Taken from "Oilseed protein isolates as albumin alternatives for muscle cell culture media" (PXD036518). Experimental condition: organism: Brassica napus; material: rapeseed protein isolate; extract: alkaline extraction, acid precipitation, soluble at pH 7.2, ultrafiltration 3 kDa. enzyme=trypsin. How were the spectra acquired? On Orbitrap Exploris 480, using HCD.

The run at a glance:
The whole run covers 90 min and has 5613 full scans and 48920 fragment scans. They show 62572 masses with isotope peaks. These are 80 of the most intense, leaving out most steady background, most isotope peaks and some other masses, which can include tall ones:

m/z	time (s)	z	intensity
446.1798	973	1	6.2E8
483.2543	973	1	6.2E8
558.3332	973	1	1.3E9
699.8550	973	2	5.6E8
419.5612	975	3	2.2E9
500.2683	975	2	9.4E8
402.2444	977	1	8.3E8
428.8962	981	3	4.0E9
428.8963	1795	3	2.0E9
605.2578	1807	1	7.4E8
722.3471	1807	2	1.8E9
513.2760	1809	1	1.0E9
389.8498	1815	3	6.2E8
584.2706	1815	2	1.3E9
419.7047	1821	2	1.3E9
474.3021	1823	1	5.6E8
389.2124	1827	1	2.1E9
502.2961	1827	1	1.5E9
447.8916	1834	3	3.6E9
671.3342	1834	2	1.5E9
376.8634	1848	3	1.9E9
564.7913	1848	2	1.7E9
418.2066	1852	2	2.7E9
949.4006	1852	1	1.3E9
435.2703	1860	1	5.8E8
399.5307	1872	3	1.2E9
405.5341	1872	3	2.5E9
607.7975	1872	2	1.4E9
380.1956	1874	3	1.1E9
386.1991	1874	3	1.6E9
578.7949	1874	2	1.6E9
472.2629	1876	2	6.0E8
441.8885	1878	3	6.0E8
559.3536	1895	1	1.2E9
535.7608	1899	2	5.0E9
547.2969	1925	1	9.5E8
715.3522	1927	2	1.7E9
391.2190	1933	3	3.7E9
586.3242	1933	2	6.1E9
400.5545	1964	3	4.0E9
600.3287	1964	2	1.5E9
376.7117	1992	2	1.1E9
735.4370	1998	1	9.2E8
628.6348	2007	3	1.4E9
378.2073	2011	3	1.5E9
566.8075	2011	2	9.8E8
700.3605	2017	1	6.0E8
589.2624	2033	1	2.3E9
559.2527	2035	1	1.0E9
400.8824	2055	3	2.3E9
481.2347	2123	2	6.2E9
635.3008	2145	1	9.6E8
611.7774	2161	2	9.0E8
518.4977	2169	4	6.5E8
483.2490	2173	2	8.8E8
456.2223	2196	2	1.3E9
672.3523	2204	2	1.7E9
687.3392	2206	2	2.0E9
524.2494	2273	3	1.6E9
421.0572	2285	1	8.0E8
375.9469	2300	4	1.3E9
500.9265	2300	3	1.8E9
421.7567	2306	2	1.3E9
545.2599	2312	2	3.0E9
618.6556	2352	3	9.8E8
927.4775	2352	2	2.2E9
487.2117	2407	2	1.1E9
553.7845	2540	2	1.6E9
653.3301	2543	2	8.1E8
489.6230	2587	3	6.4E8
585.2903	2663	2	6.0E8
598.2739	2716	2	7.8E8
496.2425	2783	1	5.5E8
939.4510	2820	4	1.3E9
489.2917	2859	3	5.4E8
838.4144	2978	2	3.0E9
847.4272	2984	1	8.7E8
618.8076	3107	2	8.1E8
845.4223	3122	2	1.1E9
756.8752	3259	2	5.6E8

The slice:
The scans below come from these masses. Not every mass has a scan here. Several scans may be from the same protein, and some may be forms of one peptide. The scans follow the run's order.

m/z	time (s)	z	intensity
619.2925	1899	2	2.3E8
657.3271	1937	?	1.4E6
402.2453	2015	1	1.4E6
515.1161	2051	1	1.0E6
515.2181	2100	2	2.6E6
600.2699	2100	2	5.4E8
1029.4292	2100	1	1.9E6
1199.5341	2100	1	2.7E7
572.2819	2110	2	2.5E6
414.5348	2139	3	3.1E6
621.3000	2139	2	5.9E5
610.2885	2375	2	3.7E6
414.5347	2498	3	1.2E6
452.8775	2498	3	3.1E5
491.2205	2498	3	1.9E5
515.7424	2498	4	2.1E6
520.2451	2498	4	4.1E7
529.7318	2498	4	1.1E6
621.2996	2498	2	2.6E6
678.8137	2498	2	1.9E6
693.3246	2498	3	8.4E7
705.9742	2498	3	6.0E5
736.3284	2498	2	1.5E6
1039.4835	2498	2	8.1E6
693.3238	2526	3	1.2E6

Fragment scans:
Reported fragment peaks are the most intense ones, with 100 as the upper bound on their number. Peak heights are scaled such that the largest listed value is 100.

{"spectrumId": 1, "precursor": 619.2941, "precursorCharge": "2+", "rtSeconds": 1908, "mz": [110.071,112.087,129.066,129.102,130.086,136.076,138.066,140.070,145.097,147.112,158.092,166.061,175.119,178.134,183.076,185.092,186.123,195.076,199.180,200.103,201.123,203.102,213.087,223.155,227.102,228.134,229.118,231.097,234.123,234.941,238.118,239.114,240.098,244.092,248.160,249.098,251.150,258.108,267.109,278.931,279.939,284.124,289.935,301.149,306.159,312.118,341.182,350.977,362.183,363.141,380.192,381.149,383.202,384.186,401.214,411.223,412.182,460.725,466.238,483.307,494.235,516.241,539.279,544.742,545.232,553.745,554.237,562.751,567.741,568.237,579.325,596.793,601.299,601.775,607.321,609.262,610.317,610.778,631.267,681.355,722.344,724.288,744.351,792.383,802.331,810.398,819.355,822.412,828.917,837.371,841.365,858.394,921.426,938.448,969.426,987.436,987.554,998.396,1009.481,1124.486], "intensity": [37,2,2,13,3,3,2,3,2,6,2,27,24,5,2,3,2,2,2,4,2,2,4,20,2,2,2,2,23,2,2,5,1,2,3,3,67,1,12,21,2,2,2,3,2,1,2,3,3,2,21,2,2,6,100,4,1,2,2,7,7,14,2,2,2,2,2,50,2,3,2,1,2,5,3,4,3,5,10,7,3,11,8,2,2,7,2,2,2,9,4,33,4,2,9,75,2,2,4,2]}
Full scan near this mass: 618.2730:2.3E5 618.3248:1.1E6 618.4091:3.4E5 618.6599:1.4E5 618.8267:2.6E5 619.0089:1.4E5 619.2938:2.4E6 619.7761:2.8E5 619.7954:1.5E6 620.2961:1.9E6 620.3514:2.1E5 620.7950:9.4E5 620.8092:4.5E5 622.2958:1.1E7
Call: LHENIDDPER, probable; or IHENIDDPER, unlikely
Labelled peaks (top candidate):
175.119: y1
401.214: y3
516.241: y4
631.267: y5
744.351: y6
858.394: y7
987.436: y8
1124.486: y9
562.751: y9 2+
251.150: b2
380.192: b3
494.235: b4
607.321: b5
722.344: b6
837.371: b7
158.092: y1-NH3
383.202: y3-H2O
384.186: y3-NH3
841.365: y7-NH3
969.426: y8-H2O
553.745: y9-H2O 2+
554.237: y9-NH3 2+
362.183: b3-H2O
819.355: b7-H2O
223.155: a2
466.238: a4
579.325: a5
610.778: precursor-NH3 2+
185.092: int(DP-CO)
201.123: int(ID-CO)
213.087: int(DP)
227.102: int(PE)
228.134: int(NI)
229.118: int(ID)
239.114: int(HE-CO)
244.092: int(EN)
249.098: int(HE-H2O)
267.109: int(HE)
363.141: int(HEN-H2O)
381.149: int(HEN)
110.071: Imm-H
112.087: Imm-R-NH3

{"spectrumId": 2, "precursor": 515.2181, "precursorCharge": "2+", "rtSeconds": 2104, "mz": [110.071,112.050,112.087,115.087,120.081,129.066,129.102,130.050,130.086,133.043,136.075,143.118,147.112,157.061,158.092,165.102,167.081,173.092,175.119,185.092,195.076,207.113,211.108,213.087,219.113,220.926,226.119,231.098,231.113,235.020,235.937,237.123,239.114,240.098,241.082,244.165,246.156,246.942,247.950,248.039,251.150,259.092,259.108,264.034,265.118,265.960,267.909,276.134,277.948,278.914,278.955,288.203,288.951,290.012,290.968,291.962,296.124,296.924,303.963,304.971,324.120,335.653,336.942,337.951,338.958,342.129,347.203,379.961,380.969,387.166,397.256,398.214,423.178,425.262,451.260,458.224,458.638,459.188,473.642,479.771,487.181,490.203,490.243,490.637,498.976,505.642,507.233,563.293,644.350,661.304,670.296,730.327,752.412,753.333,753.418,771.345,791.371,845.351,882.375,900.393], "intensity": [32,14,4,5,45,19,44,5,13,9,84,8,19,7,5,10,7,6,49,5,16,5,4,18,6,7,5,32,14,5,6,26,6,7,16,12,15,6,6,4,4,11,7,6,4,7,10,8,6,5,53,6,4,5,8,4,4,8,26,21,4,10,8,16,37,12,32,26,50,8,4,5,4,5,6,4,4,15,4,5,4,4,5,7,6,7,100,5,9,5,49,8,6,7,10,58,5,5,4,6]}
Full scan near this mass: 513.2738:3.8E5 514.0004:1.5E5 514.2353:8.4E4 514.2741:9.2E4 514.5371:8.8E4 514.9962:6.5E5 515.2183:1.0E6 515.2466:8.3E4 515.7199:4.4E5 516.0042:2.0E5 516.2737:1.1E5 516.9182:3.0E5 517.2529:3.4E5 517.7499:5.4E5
Call: EETYC[Carbamidomethyl]TAR, confident
Labelled peaks:
175.119: y1
246.156: y2
347.203: y3
507.233: y4
670.296: y5
335.653: y5 2+
771.345: y6
900.393: y7
259.092: b2
158.092: y1-NH3
490.203: y4-NH3
753.333: y6-H2O
882.375: y7-H2O
241.082: b2-H2O
342.129: b3-H2O
231.098: a2
112.087: Imm-R-NH3
133.043: Imm-C(cam)
136.075: Imm-Y

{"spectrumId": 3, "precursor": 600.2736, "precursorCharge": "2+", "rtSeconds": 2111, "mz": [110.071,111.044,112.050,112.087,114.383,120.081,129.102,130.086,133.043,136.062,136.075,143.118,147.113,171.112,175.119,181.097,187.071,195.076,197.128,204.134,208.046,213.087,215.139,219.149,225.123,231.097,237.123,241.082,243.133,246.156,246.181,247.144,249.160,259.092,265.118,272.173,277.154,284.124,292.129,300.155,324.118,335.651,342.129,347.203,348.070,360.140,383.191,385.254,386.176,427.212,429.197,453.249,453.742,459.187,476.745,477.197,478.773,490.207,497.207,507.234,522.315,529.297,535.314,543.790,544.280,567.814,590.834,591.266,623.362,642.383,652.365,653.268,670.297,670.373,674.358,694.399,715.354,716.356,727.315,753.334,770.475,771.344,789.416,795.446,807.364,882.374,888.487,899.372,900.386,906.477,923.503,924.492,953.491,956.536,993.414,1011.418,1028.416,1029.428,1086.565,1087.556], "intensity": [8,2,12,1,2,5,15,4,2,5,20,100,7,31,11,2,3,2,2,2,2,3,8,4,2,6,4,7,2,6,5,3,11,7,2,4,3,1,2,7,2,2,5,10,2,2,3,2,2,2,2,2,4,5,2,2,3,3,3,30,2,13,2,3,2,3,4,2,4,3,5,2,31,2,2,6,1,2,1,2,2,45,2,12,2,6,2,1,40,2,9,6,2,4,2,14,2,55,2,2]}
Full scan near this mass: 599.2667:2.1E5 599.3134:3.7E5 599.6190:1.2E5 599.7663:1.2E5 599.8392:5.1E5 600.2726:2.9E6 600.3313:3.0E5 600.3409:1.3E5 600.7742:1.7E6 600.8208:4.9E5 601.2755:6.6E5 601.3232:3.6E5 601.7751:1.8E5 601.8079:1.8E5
Compared with scan 2, this peptide measures about 170.11 Da heavier. The two peak together, so the shorter may have broken off the longer in the ion source. Recurring here: scan 2's y1, y2, y3, y4, y5, y5 2+, y6 and y7. Shifted by that mass: scan 2's b2 to 429.197 (b4 here).
Call: GIEETYC[Carbamidomethyl]TAR, confident
Labelled peaks:
175.119: y1
246.156: y2
347.203: y3
507.234: y4
670.297: y5
335.651: y5 2+
771.344: y6
386.176: y6 2+
900.386: y7
1029.428: y8
171.112: b2
300.155: b3
429.197: b4
490.207: y4-NH3
653.268: y5-NH3
753.334: y6-H2O
882.374: y7-H2O
1011.418: y8-H2O
143.118: a2
591.266: precursor-H2O 2+
213.087: int(ET-H2O)
215.139: int(IE-CO)
225.123: int(IE-H2O)
231.097: int(ET)
237.123: int(TY-CO)
241.082: int(EE-H2O)
243.133: int(IE)
259.092: int(EE)
265.118: int(TY)
342.129: int(EET-H2O)
360.140: int(EET)
112.087: Imm-R-NH3
133.043: Imm-C(cam)
136.075: Imm-Y

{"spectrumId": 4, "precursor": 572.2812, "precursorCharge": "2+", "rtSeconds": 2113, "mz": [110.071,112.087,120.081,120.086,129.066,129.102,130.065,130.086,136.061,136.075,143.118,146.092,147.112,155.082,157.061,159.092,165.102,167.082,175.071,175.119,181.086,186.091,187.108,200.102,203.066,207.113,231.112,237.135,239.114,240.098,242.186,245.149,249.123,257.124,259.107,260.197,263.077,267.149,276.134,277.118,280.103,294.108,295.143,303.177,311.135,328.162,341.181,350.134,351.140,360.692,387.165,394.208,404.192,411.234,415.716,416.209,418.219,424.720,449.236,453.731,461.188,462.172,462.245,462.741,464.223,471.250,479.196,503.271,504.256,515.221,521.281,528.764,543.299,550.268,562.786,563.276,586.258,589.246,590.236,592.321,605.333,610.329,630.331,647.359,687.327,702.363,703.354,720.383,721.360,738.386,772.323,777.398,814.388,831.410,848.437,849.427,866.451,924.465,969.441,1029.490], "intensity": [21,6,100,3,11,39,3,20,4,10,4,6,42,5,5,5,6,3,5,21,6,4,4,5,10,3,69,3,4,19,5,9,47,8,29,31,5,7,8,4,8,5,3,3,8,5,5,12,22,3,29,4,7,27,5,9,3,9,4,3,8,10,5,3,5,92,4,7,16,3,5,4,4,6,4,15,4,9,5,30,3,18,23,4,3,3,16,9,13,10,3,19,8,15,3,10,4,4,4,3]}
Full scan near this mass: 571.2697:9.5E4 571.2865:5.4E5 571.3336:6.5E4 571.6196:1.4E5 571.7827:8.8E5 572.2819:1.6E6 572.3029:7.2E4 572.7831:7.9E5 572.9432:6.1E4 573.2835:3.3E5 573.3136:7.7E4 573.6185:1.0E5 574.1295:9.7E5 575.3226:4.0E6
Call: SDFFSTRAGR, likely
Labelled peaks:
175.119: y1
303.177: y3
647.359: y6
471.250: y8 2+
528.764: y9 2+
203.066: b2
350.134: b3
969.441: b9
543.299: y5-NH3
630.331: y6-NH3
777.398: y7-NH3
924.465: y8-NH3
462.245: y8-H2O 2+
462.741: y8-NH3 2+
479.196: b4-H2O
175.071: a2
563.276: precursor-H2O 2+
112.087: Imm-R-NH3
120.081: Imm-F

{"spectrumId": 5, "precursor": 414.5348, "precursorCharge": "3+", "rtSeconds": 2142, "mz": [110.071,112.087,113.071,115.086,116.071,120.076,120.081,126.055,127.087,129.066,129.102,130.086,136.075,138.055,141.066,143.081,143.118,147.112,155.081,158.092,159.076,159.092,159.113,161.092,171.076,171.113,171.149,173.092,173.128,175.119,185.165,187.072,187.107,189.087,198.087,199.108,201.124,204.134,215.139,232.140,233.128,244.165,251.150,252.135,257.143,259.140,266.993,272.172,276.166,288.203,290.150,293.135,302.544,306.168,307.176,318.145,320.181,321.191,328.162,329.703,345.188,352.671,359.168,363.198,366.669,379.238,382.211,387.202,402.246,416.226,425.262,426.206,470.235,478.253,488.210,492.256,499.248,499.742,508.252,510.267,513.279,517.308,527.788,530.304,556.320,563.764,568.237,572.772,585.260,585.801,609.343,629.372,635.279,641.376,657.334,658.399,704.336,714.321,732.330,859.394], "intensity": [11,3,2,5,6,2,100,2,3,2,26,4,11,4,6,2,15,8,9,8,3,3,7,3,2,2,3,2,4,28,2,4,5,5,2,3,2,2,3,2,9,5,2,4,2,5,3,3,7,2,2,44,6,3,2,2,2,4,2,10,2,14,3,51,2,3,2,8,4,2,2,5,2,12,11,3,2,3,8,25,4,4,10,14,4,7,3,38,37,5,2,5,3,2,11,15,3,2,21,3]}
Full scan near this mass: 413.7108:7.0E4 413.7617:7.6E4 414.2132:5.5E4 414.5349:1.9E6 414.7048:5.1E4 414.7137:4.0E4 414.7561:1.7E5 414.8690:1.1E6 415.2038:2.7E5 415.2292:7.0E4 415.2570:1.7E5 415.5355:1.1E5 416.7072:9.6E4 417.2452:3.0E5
Call: PERSDFFSTR, confident
Labelled peaks:
175.119: y1
276.166: y2
363.198: y3
510.267: y4
657.334: y5
859.394: y7
508.252: y8 2+
572.772: y9 2+
470.235: b4
585.260: b5
293.135: b5 2+
732.330: b6
366.669: b6 2+
158.092: y1-NH3
259.140: y2-NH3
345.188: y3-H2O
492.256: y4-H2O
499.248: y8-H2O 2+
499.742: y8-NH3 2+
563.764: y9-H2O 2+
568.237: b5-NH3
714.321: b6-H2O
199.108: a2
704.336: a6
161.092: int(ST-CO)
171.076: int(ST-H2O)
189.087: int(ST)
359.168: int(RSD)
488.210: int(ERSD)
112.087: Imm-R-NH3
120.081: Imm-F

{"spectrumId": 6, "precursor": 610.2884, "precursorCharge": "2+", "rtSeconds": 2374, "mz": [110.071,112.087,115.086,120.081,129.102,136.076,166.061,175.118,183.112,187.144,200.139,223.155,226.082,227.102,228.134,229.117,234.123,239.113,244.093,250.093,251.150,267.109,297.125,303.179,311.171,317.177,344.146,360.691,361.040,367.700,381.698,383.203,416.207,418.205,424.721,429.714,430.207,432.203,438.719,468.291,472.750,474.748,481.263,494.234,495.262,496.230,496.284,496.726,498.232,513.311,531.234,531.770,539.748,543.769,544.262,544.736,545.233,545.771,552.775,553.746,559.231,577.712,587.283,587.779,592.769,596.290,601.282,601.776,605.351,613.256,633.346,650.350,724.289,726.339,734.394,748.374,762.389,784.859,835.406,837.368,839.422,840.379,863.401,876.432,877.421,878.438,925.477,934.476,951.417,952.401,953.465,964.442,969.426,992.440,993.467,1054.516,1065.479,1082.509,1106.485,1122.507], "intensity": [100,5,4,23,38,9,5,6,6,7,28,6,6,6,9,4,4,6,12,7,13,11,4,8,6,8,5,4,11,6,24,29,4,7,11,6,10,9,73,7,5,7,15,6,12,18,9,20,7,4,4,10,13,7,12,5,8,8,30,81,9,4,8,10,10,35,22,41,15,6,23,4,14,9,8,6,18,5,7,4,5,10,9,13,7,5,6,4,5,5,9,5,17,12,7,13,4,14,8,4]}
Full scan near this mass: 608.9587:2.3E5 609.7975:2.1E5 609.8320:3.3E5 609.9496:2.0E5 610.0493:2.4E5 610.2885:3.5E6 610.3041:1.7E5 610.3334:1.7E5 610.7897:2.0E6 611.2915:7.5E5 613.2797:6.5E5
Compared with scan 1, this peptide measures about 18.01 Da lighter. Recurring here: scan 1's b2, b4, b7 and y1. Moved by the same mass: that scan's y3 to 383.203, y4 to 498.232, y5 to 613.256, y6 to 726.339, y7 to 840.379.
Call: LHENIDDPE[Dehydrated]R, likely; or IHENIDDPE[Dehydrated]R, unlikely
Labelled peaks (top candidate):
175.118: y1
383.203: y3
498.232: y4
613.256: y5
726.339: y6
840.379: y7
969.426: y8
1106.485: y9
553.746: y9 2+
251.150: b2
494.234: b4
837.368: b7
951.417: y8-H2O
952.401: y8-NH3
544.736: y9-H2O 2+
545.233: y9-NH3 2+
223.155: a2
601.282: precursor-H2O 2+
601.776: precursor-NH3 2+
344.146: int(IDD)
110.071: Imm-H
112.087: Imm-R-NH3

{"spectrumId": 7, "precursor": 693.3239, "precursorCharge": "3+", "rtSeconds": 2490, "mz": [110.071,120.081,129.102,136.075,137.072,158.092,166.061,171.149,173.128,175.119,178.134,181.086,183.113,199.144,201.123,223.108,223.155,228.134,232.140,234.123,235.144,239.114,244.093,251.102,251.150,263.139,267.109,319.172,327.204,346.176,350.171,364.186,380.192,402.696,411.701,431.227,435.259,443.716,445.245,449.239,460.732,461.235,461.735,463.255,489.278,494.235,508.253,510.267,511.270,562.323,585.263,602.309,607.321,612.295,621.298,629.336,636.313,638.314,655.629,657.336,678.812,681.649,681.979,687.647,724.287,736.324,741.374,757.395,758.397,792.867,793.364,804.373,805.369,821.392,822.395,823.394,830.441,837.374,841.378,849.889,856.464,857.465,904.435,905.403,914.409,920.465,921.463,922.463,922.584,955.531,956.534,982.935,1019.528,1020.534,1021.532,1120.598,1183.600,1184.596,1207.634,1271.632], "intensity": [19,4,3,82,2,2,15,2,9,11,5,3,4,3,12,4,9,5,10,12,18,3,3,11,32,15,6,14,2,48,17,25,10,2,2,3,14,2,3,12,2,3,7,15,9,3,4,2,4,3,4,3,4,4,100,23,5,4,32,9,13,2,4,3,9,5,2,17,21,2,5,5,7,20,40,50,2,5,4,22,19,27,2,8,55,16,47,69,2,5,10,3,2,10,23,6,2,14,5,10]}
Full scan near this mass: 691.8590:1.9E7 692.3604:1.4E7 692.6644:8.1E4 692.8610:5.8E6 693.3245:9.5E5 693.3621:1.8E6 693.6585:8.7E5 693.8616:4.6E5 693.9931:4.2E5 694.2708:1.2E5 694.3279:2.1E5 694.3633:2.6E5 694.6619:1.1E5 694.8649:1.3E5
Relative to scan 5, this peptide measures about 836.37 Da heavier. The peaks in common include scan 5's y1, y4, y5 and y8 2+.
Call: LHENIDDPERSDFFSTR, probable; or IHENIDDPERSDFFSTR, unlikely
Labelled peaks (top candidate):
175.119: y1
510.267: y4
657.336: y5
508.253: y8 2+
621.298: y10 2+
678.812: y11 2+
736.324: y12 2+
792.867: y13 2+
849.889: y14 2+
914.409: y15 2+
982.935: y16 2+
655.629: y16 3+
251.150: b2
380.192: b3
494.235: b4
607.321: b5
837.374: b7
158.092: y1-NH3
346.176: y3-NH3
841.378: y7-H2O
612.295: y10-H2O 2+
905.403: y15-H2O 2+
223.155: a2
687.647: precursor-NH3 3+
585.263: int(PERSD)
110.071: Imm-H
120.081: Imm-F
Probably co-isolated: ISYVVQGM[Oxidation]GISGR (2+, m/z 691.86): b2 201.123, y2 232.140, y3 319.172, b3 364.186, b4 463.255, y5 489.278, b5 562.323, y6 636.313, y8 821.392, y9 920.465, y10 1019.528

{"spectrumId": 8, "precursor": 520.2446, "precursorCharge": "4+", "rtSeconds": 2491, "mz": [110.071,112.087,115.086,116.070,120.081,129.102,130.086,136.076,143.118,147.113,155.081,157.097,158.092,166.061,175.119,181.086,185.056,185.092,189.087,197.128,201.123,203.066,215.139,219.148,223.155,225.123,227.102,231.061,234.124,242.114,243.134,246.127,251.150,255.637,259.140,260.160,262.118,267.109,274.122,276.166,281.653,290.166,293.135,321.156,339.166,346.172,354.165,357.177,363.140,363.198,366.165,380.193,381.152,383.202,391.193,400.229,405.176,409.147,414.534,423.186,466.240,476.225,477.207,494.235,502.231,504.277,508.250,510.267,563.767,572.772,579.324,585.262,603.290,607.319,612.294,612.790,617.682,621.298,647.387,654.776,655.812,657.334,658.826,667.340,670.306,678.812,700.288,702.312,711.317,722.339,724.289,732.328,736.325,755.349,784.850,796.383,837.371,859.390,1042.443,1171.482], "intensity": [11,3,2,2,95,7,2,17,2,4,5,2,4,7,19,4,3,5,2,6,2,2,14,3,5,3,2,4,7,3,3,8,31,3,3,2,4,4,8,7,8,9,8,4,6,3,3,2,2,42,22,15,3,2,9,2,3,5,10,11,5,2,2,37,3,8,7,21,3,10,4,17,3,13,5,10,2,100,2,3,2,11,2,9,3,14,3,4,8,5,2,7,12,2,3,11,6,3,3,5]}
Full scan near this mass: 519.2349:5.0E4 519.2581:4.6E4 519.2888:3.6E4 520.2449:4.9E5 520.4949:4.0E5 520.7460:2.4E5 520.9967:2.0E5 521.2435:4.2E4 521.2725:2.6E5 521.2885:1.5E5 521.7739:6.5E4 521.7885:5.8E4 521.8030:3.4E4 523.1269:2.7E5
The same neutral mass as scan 7, in a different charge state and at about the same time. The peaks in common include scan 7's b7, y1, y4, y5, y8 2+, y10 2+, y11 2+ and y12 2+.
Call: LHENIDDPERSDFFSTR, probable; or IHENIDDPERSDFFSTR, unlikely
Labelled peaks (top candidate):
175.119: y1
276.166: y2
363.198: y3
510.267: y4
255.637: y4 2+
657.334: y5
859.390: y7
508.250: y8 2+
339.166: y8 3+
572.772: y9 2+
621.298: y10 2+
414.534: y10 3+
678.812: y11 2+
736.325: y12 2+
251.150: b2
380.193: b3
494.235: b4
607.319: b5
722.339: b6
837.371: b7
711.317: b12 2+
784.850: b13 2+
158.092: y1-NH3
259.140: y2-NH3
346.172: y3-NH3
563.767: y9-H2O 2+
612.294: y10-H2O 2+
612.790: y10-NH3 2+
476.225: b4-H2O
477.207: b4-NH3
702.312: b12-H2O 2+
223.155: a2
466.240: a4
579.324: a5
185.056: int(SD-H2O)
189.087: int(ST)
203.066: int(SD)
227.102: int(PE)
231.061: int(DD)
267.109: int(HE)
357.177: int(ENI)
363.140: int(HEN-H2O)
381.152: int(HEN)
383.202: int(PER)
585.262: int(PERSD)
732.328: int(PERSDF)
110.071: Imm-H
112.087: Imm-R-NH3
120.081: Imm-F

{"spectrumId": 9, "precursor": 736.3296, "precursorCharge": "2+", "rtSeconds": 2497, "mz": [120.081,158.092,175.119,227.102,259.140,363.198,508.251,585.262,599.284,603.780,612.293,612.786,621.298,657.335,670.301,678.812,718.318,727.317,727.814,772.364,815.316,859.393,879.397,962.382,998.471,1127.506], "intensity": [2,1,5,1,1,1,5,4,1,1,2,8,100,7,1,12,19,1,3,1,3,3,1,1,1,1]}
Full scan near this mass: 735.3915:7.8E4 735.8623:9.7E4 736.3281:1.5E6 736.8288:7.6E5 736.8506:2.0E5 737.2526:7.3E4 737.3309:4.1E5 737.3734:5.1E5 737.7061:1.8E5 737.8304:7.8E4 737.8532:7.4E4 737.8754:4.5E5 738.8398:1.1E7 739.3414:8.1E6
Against scan 5, this peptide measures about 230.06 Da heavier. Recurring here: that scan's y1, y3, y5, y7 and y8 2+. Shifted by that mass: scan 5's b5 to 815.316 (b7 here), b6 to 962.382 (b8 here).
Call: DDPERSDFFSTR, confident
Labelled peaks:
175.119: y1
363.198: y3
657.335: y5
772.364: y6
859.393: y7
508.251: y8 2+
621.298: y10 2+
678.812: y11 2+
815.316: b7
962.382: b8
158.092: y1-NH3
259.140: y2-NH3
998.471: y8-NH3
1127.506: y9-NH3
612.293: y10-H2O 2+
612.786: y10-NH3 2+
670.301: y11-NH3 2+
727.317: precursor-H2O 2+
727.814: precursor-NH3 2+
227.102: int(PE)
585.262: int(PERSD)
120.081: Imm-F

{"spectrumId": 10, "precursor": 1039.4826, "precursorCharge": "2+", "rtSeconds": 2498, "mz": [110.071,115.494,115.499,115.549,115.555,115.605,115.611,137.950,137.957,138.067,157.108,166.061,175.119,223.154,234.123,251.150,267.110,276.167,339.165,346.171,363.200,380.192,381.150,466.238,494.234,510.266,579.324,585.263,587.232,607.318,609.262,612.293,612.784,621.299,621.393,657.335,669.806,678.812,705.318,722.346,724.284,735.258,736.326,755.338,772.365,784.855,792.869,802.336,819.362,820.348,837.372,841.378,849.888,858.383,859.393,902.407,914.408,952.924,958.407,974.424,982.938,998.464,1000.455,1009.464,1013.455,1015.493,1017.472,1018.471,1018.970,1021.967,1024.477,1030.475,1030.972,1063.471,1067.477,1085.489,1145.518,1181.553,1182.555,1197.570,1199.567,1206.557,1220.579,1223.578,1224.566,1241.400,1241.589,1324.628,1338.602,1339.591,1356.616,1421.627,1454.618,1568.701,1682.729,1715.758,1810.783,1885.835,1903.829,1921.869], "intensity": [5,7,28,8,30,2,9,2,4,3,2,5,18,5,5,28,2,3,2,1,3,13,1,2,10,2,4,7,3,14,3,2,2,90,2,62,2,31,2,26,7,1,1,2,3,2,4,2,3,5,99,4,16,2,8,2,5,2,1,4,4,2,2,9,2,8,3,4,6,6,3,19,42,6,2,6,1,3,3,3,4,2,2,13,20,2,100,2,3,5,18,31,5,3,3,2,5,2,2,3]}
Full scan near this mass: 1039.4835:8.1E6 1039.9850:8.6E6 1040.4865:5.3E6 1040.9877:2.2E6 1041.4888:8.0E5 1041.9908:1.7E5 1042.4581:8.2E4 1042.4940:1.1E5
Same neutral mass as scan 7, at another charge and at about the same time. The peaks in common include that scan's y5, y10 2+, y11 2+, y12 2+, y13 2+, y14 2+, y15 2+ and y16 2+.
Call: LHENIDDPERSDFFSTR, probable; or IHENIDDPERSDFFSTR, unlikely
Labelled peaks (top candidate):
175.119: y1
276.167: y2
363.200: y3
510.266: y4
657.335: y5
772.365: y6
859.393: y7
1015.493: y8
1241.589: y10
621.299: y10 2+
1356.616: y11
678.812: y11 2+
736.326: y12 2+
792.869: y13 2+
849.888: y14 2+
914.408: y15 2+
982.938: y16 2+
251.150: b2
380.192: b3
494.234: b4
607.318: b5
722.346: b6
837.372: b7
1063.471: b9
1421.627: b12
1568.701: b13
784.855: b13 2+
1715.758: b14
858.383: b14 2+
1903.829: b16
157.108: y1-H2O
346.171: y3-NH3
755.338: y6-NH3
841.378: y7-H2O
998.464: y8-NH3
1223.578: y10-H2O
1224.566: y10-NH3
612.293: y10-H2O 2+
612.784: y10-NH3 2+
1338.602: y11-H2O
1339.591: y11-NH3
669.806: y11-H2O 2+
1454.618: y12-NH3
1810.783: y15-NH3
974.424: y16-NH3 2+
705.318: b6-NH3
819.362: b7-H2O
820.348: b7-NH3
1885.835: b16-H2O
223.154: a2
466.238: a4
579.324: a5
1030.475: precursor-H2O 2+
1030.972: precursor-NH3 2+
267.110: int(HE)
381.150: int(HEN)
585.263: int(PERSD)
110.071: Imm-H

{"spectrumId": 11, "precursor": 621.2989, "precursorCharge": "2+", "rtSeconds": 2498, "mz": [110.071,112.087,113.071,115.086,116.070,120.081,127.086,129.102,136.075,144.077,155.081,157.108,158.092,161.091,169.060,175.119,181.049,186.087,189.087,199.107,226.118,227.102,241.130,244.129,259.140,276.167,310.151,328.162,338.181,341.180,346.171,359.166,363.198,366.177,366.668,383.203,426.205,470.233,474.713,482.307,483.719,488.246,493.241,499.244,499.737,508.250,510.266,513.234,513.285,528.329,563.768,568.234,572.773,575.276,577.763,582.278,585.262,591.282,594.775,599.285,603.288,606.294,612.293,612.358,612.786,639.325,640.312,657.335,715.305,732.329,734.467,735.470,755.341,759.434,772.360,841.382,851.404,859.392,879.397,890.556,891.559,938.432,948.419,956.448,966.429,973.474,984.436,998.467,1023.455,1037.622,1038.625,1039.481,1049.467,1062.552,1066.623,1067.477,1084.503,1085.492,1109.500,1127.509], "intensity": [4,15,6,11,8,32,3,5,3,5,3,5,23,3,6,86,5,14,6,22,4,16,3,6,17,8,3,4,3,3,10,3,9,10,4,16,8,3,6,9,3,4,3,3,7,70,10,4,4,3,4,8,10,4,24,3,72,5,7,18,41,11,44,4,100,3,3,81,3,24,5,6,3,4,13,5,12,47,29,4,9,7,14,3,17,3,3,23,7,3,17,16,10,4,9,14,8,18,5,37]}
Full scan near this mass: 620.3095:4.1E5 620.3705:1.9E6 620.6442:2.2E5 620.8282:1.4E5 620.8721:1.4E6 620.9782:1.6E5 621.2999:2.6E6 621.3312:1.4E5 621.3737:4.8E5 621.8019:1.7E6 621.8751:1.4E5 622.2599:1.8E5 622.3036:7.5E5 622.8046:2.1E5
Same neutral mass as scan 5, at another charge, but 6 min later. The peaks in common include scan 5's y1, y2, y3, y4, y5, y7, y8 2+ and y9 2+.
Call: PERSDFFSTR, confident
Labelled peaks:
175.119: y1
276.167: y2
363.198: y3
510.266: y4
657.335: y5
772.360: y6
859.392: y7
508.250: y8 2+
572.773: y9 2+
227.102: b2
383.203: b3
470.233: b4
585.262: b5
732.329: b6
366.668: b6 2+
879.397: b7
966.429: b8
483.719: b8 2+
1067.477: b9
157.108: y1-H2O
158.092: y1-NH3
259.140: y2-NH3
346.171: y3-NH3
493.241: y4-NH3
639.325: y5-H2O
640.312: y5-NH3
755.341: y6-NH3
841.382: y7-H2O
998.467: y8-NH3
499.244: y8-H2O 2+
499.737: y8-NH3 2+
1127.509: y9-NH3
563.768: y9-H2O 2+
366.177: b3-NH3
568.234: b5-NH3
715.305: b6-NH3
948.419: b8-H2O
474.713: b8-H2O 2+
1049.467: b9-H2O
199.107: a2
851.404: a7
938.432: a8
1039.481: a9
612.293: precursor-H2O 2+
612.786: precursor-NH3 2+
161.091: int(ST-CO)
189.087: int(ST)
359.166: int(RSD)
112.087: Imm-R-NH3
120.081: Imm-F

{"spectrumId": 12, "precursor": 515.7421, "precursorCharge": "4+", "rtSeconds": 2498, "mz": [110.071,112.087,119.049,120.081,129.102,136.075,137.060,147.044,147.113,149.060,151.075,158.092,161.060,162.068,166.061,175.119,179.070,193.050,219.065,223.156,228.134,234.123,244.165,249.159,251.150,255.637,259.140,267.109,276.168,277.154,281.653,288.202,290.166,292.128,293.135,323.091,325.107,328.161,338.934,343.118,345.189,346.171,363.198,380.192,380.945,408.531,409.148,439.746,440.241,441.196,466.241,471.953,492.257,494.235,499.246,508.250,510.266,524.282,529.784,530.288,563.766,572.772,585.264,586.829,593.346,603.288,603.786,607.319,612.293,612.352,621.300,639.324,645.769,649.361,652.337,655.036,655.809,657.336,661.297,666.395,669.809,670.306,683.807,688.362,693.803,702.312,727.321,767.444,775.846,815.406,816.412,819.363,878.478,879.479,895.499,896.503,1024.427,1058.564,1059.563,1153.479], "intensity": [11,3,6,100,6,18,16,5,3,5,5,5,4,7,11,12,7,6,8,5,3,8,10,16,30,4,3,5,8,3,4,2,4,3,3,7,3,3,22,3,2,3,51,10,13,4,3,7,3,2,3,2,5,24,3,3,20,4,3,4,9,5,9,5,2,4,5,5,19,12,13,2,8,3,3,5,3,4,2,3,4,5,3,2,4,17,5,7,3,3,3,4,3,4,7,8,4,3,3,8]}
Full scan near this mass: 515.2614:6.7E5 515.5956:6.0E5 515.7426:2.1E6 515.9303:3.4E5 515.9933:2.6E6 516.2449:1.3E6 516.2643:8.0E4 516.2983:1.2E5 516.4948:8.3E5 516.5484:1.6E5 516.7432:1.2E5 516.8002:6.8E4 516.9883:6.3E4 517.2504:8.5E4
Call: LHENIDDPERS[Dehydrated]DFFSTR, unlikely; or LHENIDD[Dehydrated]PERSDFFSTR, unlikely; or LHENIDDPERSD[Dehydrated]FFSTR, unlikely; or LHENIDDPE[Dehydrated]RSDFFSTR, unlikely
Labelled peaks (top candidate):
175.119: y1
276.168: y2
363.198: y3
510.266: y4
255.637: y4 2+
657.336: y5
499.246: y8 2+
563.766: y9 2+
612.293: y10 2+
408.531: y10 3+
669.809: y11 2+
727.321: y12 2+
251.150: b2
380.192: b3
494.235: b4
607.319: b5
702.312: b12 2+
775.846: b13 2+
158.092: y1-NH3
259.140: y2-NH3
345.189: y3-H2O
346.171: y3-NH3
492.257: y4-H2O
639.324: y5-H2O
603.288: y10-H2O 2+
661.297: y11-NH3 2+
819.363: b7-H2O
693.803: b12-NH3 2+
223.156: a2
466.241: a4
228.134: int(NI)
267.109: int(HE)
441.196: int(IDDP)
110.071: Imm-H
112.087: Imm-R-NH3
120.081: Imm-F
603.786: y10-H2O 2+ isotope
670.306: y11 2+ isotope

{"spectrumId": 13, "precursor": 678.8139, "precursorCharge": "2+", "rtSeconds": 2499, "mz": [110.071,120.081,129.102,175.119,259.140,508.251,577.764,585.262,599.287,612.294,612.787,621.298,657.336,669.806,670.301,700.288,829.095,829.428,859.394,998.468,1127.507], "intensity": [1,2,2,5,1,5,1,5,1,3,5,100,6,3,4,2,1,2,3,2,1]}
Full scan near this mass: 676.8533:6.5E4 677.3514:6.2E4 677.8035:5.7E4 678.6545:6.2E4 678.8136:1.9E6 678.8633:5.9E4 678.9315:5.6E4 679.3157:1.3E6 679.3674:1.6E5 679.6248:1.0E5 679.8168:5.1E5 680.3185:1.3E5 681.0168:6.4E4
Relative to scan 11, this peptide measures about 115.03 Da heavier. The two peak together, so the shorter may have broken off the longer in the ion source. Recurring here: scan 11's y1, y5, y7 and y8 2+. Moved by the same mass: that scan's b4 to 585.262 (b5 here), b5 to 700.288 (b6 here).
Call: DPERSDFFSTR, confident
Labelled peaks:
175.119: y1
657.336: y5
859.394: y7
508.251: y8 2+
621.298: y10 2+
585.262: b5
700.288: b6
259.140: y2-NH3
998.468: y8-NH3
1127.507: y9-NH3
612.294: y10-H2O 2+
612.787: y10-NH3 2+
669.806: precursor-H2O 2+
670.301: precursor-NH3 2+
120.081: Imm-F

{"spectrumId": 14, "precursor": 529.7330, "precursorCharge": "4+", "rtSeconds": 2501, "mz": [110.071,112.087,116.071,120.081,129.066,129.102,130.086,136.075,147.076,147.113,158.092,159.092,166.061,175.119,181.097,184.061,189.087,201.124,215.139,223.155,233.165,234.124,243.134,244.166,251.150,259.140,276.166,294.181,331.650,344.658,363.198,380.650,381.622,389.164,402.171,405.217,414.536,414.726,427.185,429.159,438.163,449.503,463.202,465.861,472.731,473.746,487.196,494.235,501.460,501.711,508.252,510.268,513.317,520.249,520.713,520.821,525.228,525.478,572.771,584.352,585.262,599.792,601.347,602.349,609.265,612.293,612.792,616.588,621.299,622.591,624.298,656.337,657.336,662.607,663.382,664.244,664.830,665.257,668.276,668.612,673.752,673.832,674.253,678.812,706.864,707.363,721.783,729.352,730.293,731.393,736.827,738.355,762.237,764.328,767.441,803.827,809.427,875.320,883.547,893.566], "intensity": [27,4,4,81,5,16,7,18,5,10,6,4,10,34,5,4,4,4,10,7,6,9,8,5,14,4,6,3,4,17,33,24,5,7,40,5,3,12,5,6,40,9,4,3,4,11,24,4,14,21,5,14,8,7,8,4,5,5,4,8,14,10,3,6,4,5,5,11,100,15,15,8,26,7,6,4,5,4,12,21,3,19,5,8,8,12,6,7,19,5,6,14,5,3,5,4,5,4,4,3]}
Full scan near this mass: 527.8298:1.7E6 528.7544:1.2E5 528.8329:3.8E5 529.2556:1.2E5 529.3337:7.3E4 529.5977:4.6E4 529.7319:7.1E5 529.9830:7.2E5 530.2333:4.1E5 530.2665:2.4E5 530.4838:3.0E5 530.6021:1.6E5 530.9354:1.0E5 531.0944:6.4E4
Compared with scan 10, the neutral mass is about 37.95 Da heavier. Recurring here: scan 10's b4, y1, y2, y3, y4, y5, y10 2+ and y11 2+. Shifted by that mass, divided by the ion's charge: scan 10's b7 to 875.320, b13 2+ to 803.827.
Call: LHENIDDPERSDFFSTR + a potassium ion in place of a proton (+37.956 Da) (site open), probable; or IHENIDDPERSDFFSTR with a potassium ion in place of a proton (+37.956 Da) (unlocalised), unlikely
Labelled peaks (top candidate):
175.119: y1
276.166: y2
363.198: y3
510.268: y4
657.336: y5
508.252: y8 2+
572.771: y9 2+
621.299: y10 2+
414.536: y10 3+
678.812: y11 2+
622.591: y15 3+
668.276: y16 3+
501.460: y16 4+
251.150: b2
494.235: b4
380.650: b6 2+
875.320: b7
438.163: b7 2+
730.293: b12 2+
487.196: b12 3+
803.827: b13 2+
158.092: y1-NH3
259.140: y2-NH3
612.293: y10-H2O 2+
612.792: y10-NH3 2+
429.159: b7-H2O 2+
721.783: b12-NH3 2+
223.155: a2
525.228: precursor-H2O 4+
525.478: precursor-NH3 4+
189.087: int(ST)
585.262: int(PERSD)
110.071: Imm-H
112.087: Imm-R-NH3
120.081: Imm-F
501.711: y16 4+ isotope
668.612: y16 3+ isotope

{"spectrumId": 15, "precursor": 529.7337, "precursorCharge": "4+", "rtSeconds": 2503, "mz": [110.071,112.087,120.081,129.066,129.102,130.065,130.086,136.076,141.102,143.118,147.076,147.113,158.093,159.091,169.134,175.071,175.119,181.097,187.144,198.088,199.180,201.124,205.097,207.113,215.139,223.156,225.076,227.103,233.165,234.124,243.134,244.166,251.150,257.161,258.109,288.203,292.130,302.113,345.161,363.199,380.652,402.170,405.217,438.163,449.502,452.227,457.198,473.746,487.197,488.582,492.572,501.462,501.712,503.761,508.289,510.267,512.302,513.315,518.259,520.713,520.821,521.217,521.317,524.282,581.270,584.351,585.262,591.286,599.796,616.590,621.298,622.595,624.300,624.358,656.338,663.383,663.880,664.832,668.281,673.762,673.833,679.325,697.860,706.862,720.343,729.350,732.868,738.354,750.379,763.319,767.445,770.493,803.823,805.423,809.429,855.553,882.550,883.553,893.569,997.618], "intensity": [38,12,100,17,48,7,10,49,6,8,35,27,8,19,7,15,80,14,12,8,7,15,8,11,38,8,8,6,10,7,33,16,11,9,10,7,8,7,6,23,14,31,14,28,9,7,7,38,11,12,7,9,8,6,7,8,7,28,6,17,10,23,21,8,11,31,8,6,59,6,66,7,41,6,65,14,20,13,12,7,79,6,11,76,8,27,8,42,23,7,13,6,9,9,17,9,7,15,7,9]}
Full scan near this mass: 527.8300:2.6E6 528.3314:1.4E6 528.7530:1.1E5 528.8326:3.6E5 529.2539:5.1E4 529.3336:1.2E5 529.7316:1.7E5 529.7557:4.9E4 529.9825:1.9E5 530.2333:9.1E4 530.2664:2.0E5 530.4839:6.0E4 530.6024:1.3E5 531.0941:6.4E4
Same precursor as scan 14 and at about the same time. Shared peaks include scan 14's b13 2+, y1, y3, y4, y10 2+, y15 3+, y16 3+ and y16 4+.
Call: LHENIDDPERSDFFSTR plus a potassium ion in place of a proton (+37.956 Da), site not determined, probable; or IHENIDDPERSDFFSTR + a potassium ion in place of a proton (+37.956 Da) (site open), unlikely
Labelled peaks (top candidate):
175.119: y1
363.199: y3
510.267: y4
621.298: y10 2+
622.595: y15 3+
668.281: y16 3+
501.462: y16 4+
251.150: b2
380.652: b6 2+
438.163: b7 2+
487.197: b12 3+
803.823: b13 2+
158.093: y1-NH3
223.156: a2
585.262: int(PERSD)
110.071: Imm-H
112.087: Imm-R-NH3
120.081: Imm-F
501.712: y16 4+ isotope

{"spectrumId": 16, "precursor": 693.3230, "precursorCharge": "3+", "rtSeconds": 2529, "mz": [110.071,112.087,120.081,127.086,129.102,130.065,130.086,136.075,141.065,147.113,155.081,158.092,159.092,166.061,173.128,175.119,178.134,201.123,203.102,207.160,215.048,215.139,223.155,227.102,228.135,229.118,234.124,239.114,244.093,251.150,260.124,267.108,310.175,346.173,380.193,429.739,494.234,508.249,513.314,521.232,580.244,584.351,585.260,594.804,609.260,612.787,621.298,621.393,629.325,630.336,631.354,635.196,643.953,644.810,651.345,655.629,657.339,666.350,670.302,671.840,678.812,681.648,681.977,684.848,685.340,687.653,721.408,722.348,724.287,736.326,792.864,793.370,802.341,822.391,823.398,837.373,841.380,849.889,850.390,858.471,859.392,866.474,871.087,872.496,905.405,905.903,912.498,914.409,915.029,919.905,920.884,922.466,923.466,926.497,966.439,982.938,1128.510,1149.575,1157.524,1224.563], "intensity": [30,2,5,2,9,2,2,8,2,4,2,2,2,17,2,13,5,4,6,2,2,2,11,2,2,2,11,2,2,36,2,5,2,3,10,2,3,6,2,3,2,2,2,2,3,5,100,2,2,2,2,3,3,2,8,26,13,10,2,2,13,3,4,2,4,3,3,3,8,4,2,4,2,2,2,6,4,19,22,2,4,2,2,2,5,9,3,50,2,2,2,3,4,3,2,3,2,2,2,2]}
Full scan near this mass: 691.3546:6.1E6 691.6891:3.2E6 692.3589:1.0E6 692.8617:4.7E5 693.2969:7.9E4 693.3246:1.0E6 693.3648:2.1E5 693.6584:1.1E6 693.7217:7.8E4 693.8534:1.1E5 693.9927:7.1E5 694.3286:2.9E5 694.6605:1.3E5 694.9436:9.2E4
The same neutral mass as scan 8, in a different charge state. Recurring here: scan 8's b7, y1, y5, y7, y8 2+, y10 2+, y11 2+ and y12 2+.
Call: LHENIDDPERSDFFSTR, probable; or IHENIDDPERSDFFSTR, unlikely
Labelled peaks (top candidate):
175.119: y1
657.339: y5
859.392: y7
508.249: y8 2+
621.298: y10 2+
678.812: y11 2+
736.326: y12 2+
792.864: y13 2+
849.889: y14 2+
914.409: y15 2+
982.938: y16 2+
655.629: y16 3+
251.150: b2
380.193: b3
494.234: b4
722.348: b6
837.373: b7
158.092: y1-NH3
346.173: y3-NH3
841.380: y7-H2O
1224.563: y10-NH3
612.787: y10-NH3 2+
670.302: y11-NH3 2+
905.405: y15-H2O 2+
905.903: y15-NH3 2+
223.155: a2
687.653: precursor-NH3 3+
201.123: int(ID-CO)
227.102: int(PE)
228.135: int(NI)
229.118: int(ID)
239.114: int(HE-CO)
244.093: int(EN)
267.108: int(HE)
585.260: int(PERSD)
110.071: Imm-H
112.087: Imm-R-NH3
120.081: Imm-F
793.370: y13 2+ isotope
850.390: y14 2+ isotope

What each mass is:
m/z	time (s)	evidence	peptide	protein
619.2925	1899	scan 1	LHENIDDPER	11S globulin (A0A078FAN5)
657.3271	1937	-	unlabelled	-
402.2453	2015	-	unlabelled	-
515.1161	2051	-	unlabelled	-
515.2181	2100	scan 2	EETYC[Carbamidomethyl]TAR	11S globulin (A0A078FAN5)
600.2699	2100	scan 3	GIEETYC[Carbamidomethyl]TAR	11S globulin (A0A078FAN5)
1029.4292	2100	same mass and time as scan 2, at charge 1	EETYC[Carbamidomethyl]TAR	11S globulin (A0A078FAN5)
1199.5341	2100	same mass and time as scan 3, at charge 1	GIEETYC[Carbamidomethyl]TAR	11S globulin (A0A078FAN5)
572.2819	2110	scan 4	SDFFSTRAGR (uncertain)	11S globulin (A0A078FAN5), if the peptide is right
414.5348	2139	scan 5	PERSDFFSTR	11S globulin (A0A078FAN5)
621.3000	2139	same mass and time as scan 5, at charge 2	PERSDFFSTR	11S globulin (A0A078FAN5)
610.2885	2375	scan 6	LHENIDDPE[Dehydrated]R (I or L uncertain)	11S globulin (A0A078FAN5)
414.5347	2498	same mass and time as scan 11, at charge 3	PERSDFFSTR	11S globulin (A0A078FAN5)
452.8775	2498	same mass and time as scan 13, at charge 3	DPERSDFFSTR	11S globulin (A0A078FAN5)
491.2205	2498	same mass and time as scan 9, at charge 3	DDPERSDFFSTR	11S globulin (A0A078FAN5)
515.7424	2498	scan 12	LHENIDDPERS[Dehydrated]DFFSTR (site uncertain)	11S globulin (A0A078FAN5)
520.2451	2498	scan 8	LHENIDDPERSDFFSTR	11S globulin (A0A078FAN5)
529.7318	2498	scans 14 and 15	LHENIDDPERSDFFSTR and a potassium ion in place of a proton (+37.956 Da), position not fixed by the fragments	11S globulin (A0A078FAN5)
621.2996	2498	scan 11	PERSDFFSTR	11S globulin (A0A078FAN5)
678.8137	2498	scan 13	DPERSDFFSTR	11S globulin (A0A078FAN5)
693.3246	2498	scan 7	LHENIDDPERSDFFSTR	11S globulin (A0A078FAN5)
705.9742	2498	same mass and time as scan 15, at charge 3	LHENIDDPERSDFFSTR with a potassium ion in place of a proton (+37.956 Da) (unlocalised)	11S globulin (A0A078FAN5)
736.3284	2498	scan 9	DDPERSDFFSTR	11S globulin (A0A078FAN5)
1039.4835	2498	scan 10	LHENIDDPERSDFFSTR	11S globulin (A0A078FAN5)
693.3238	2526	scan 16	LHENIDDPERSDFFSTR	11S globulin (A0A078FAN5)

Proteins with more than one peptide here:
- Scans 1, 2, 3, 5, 6, 7, 8, 9, 10, 11, 12, 13, 14, 15 and 16: 7 peptides of 11S globulin (BnaC08g43570D, A0A078FAN5). These scans cover residues 268-294 of its 446 residues. Scan 4 may belong here too.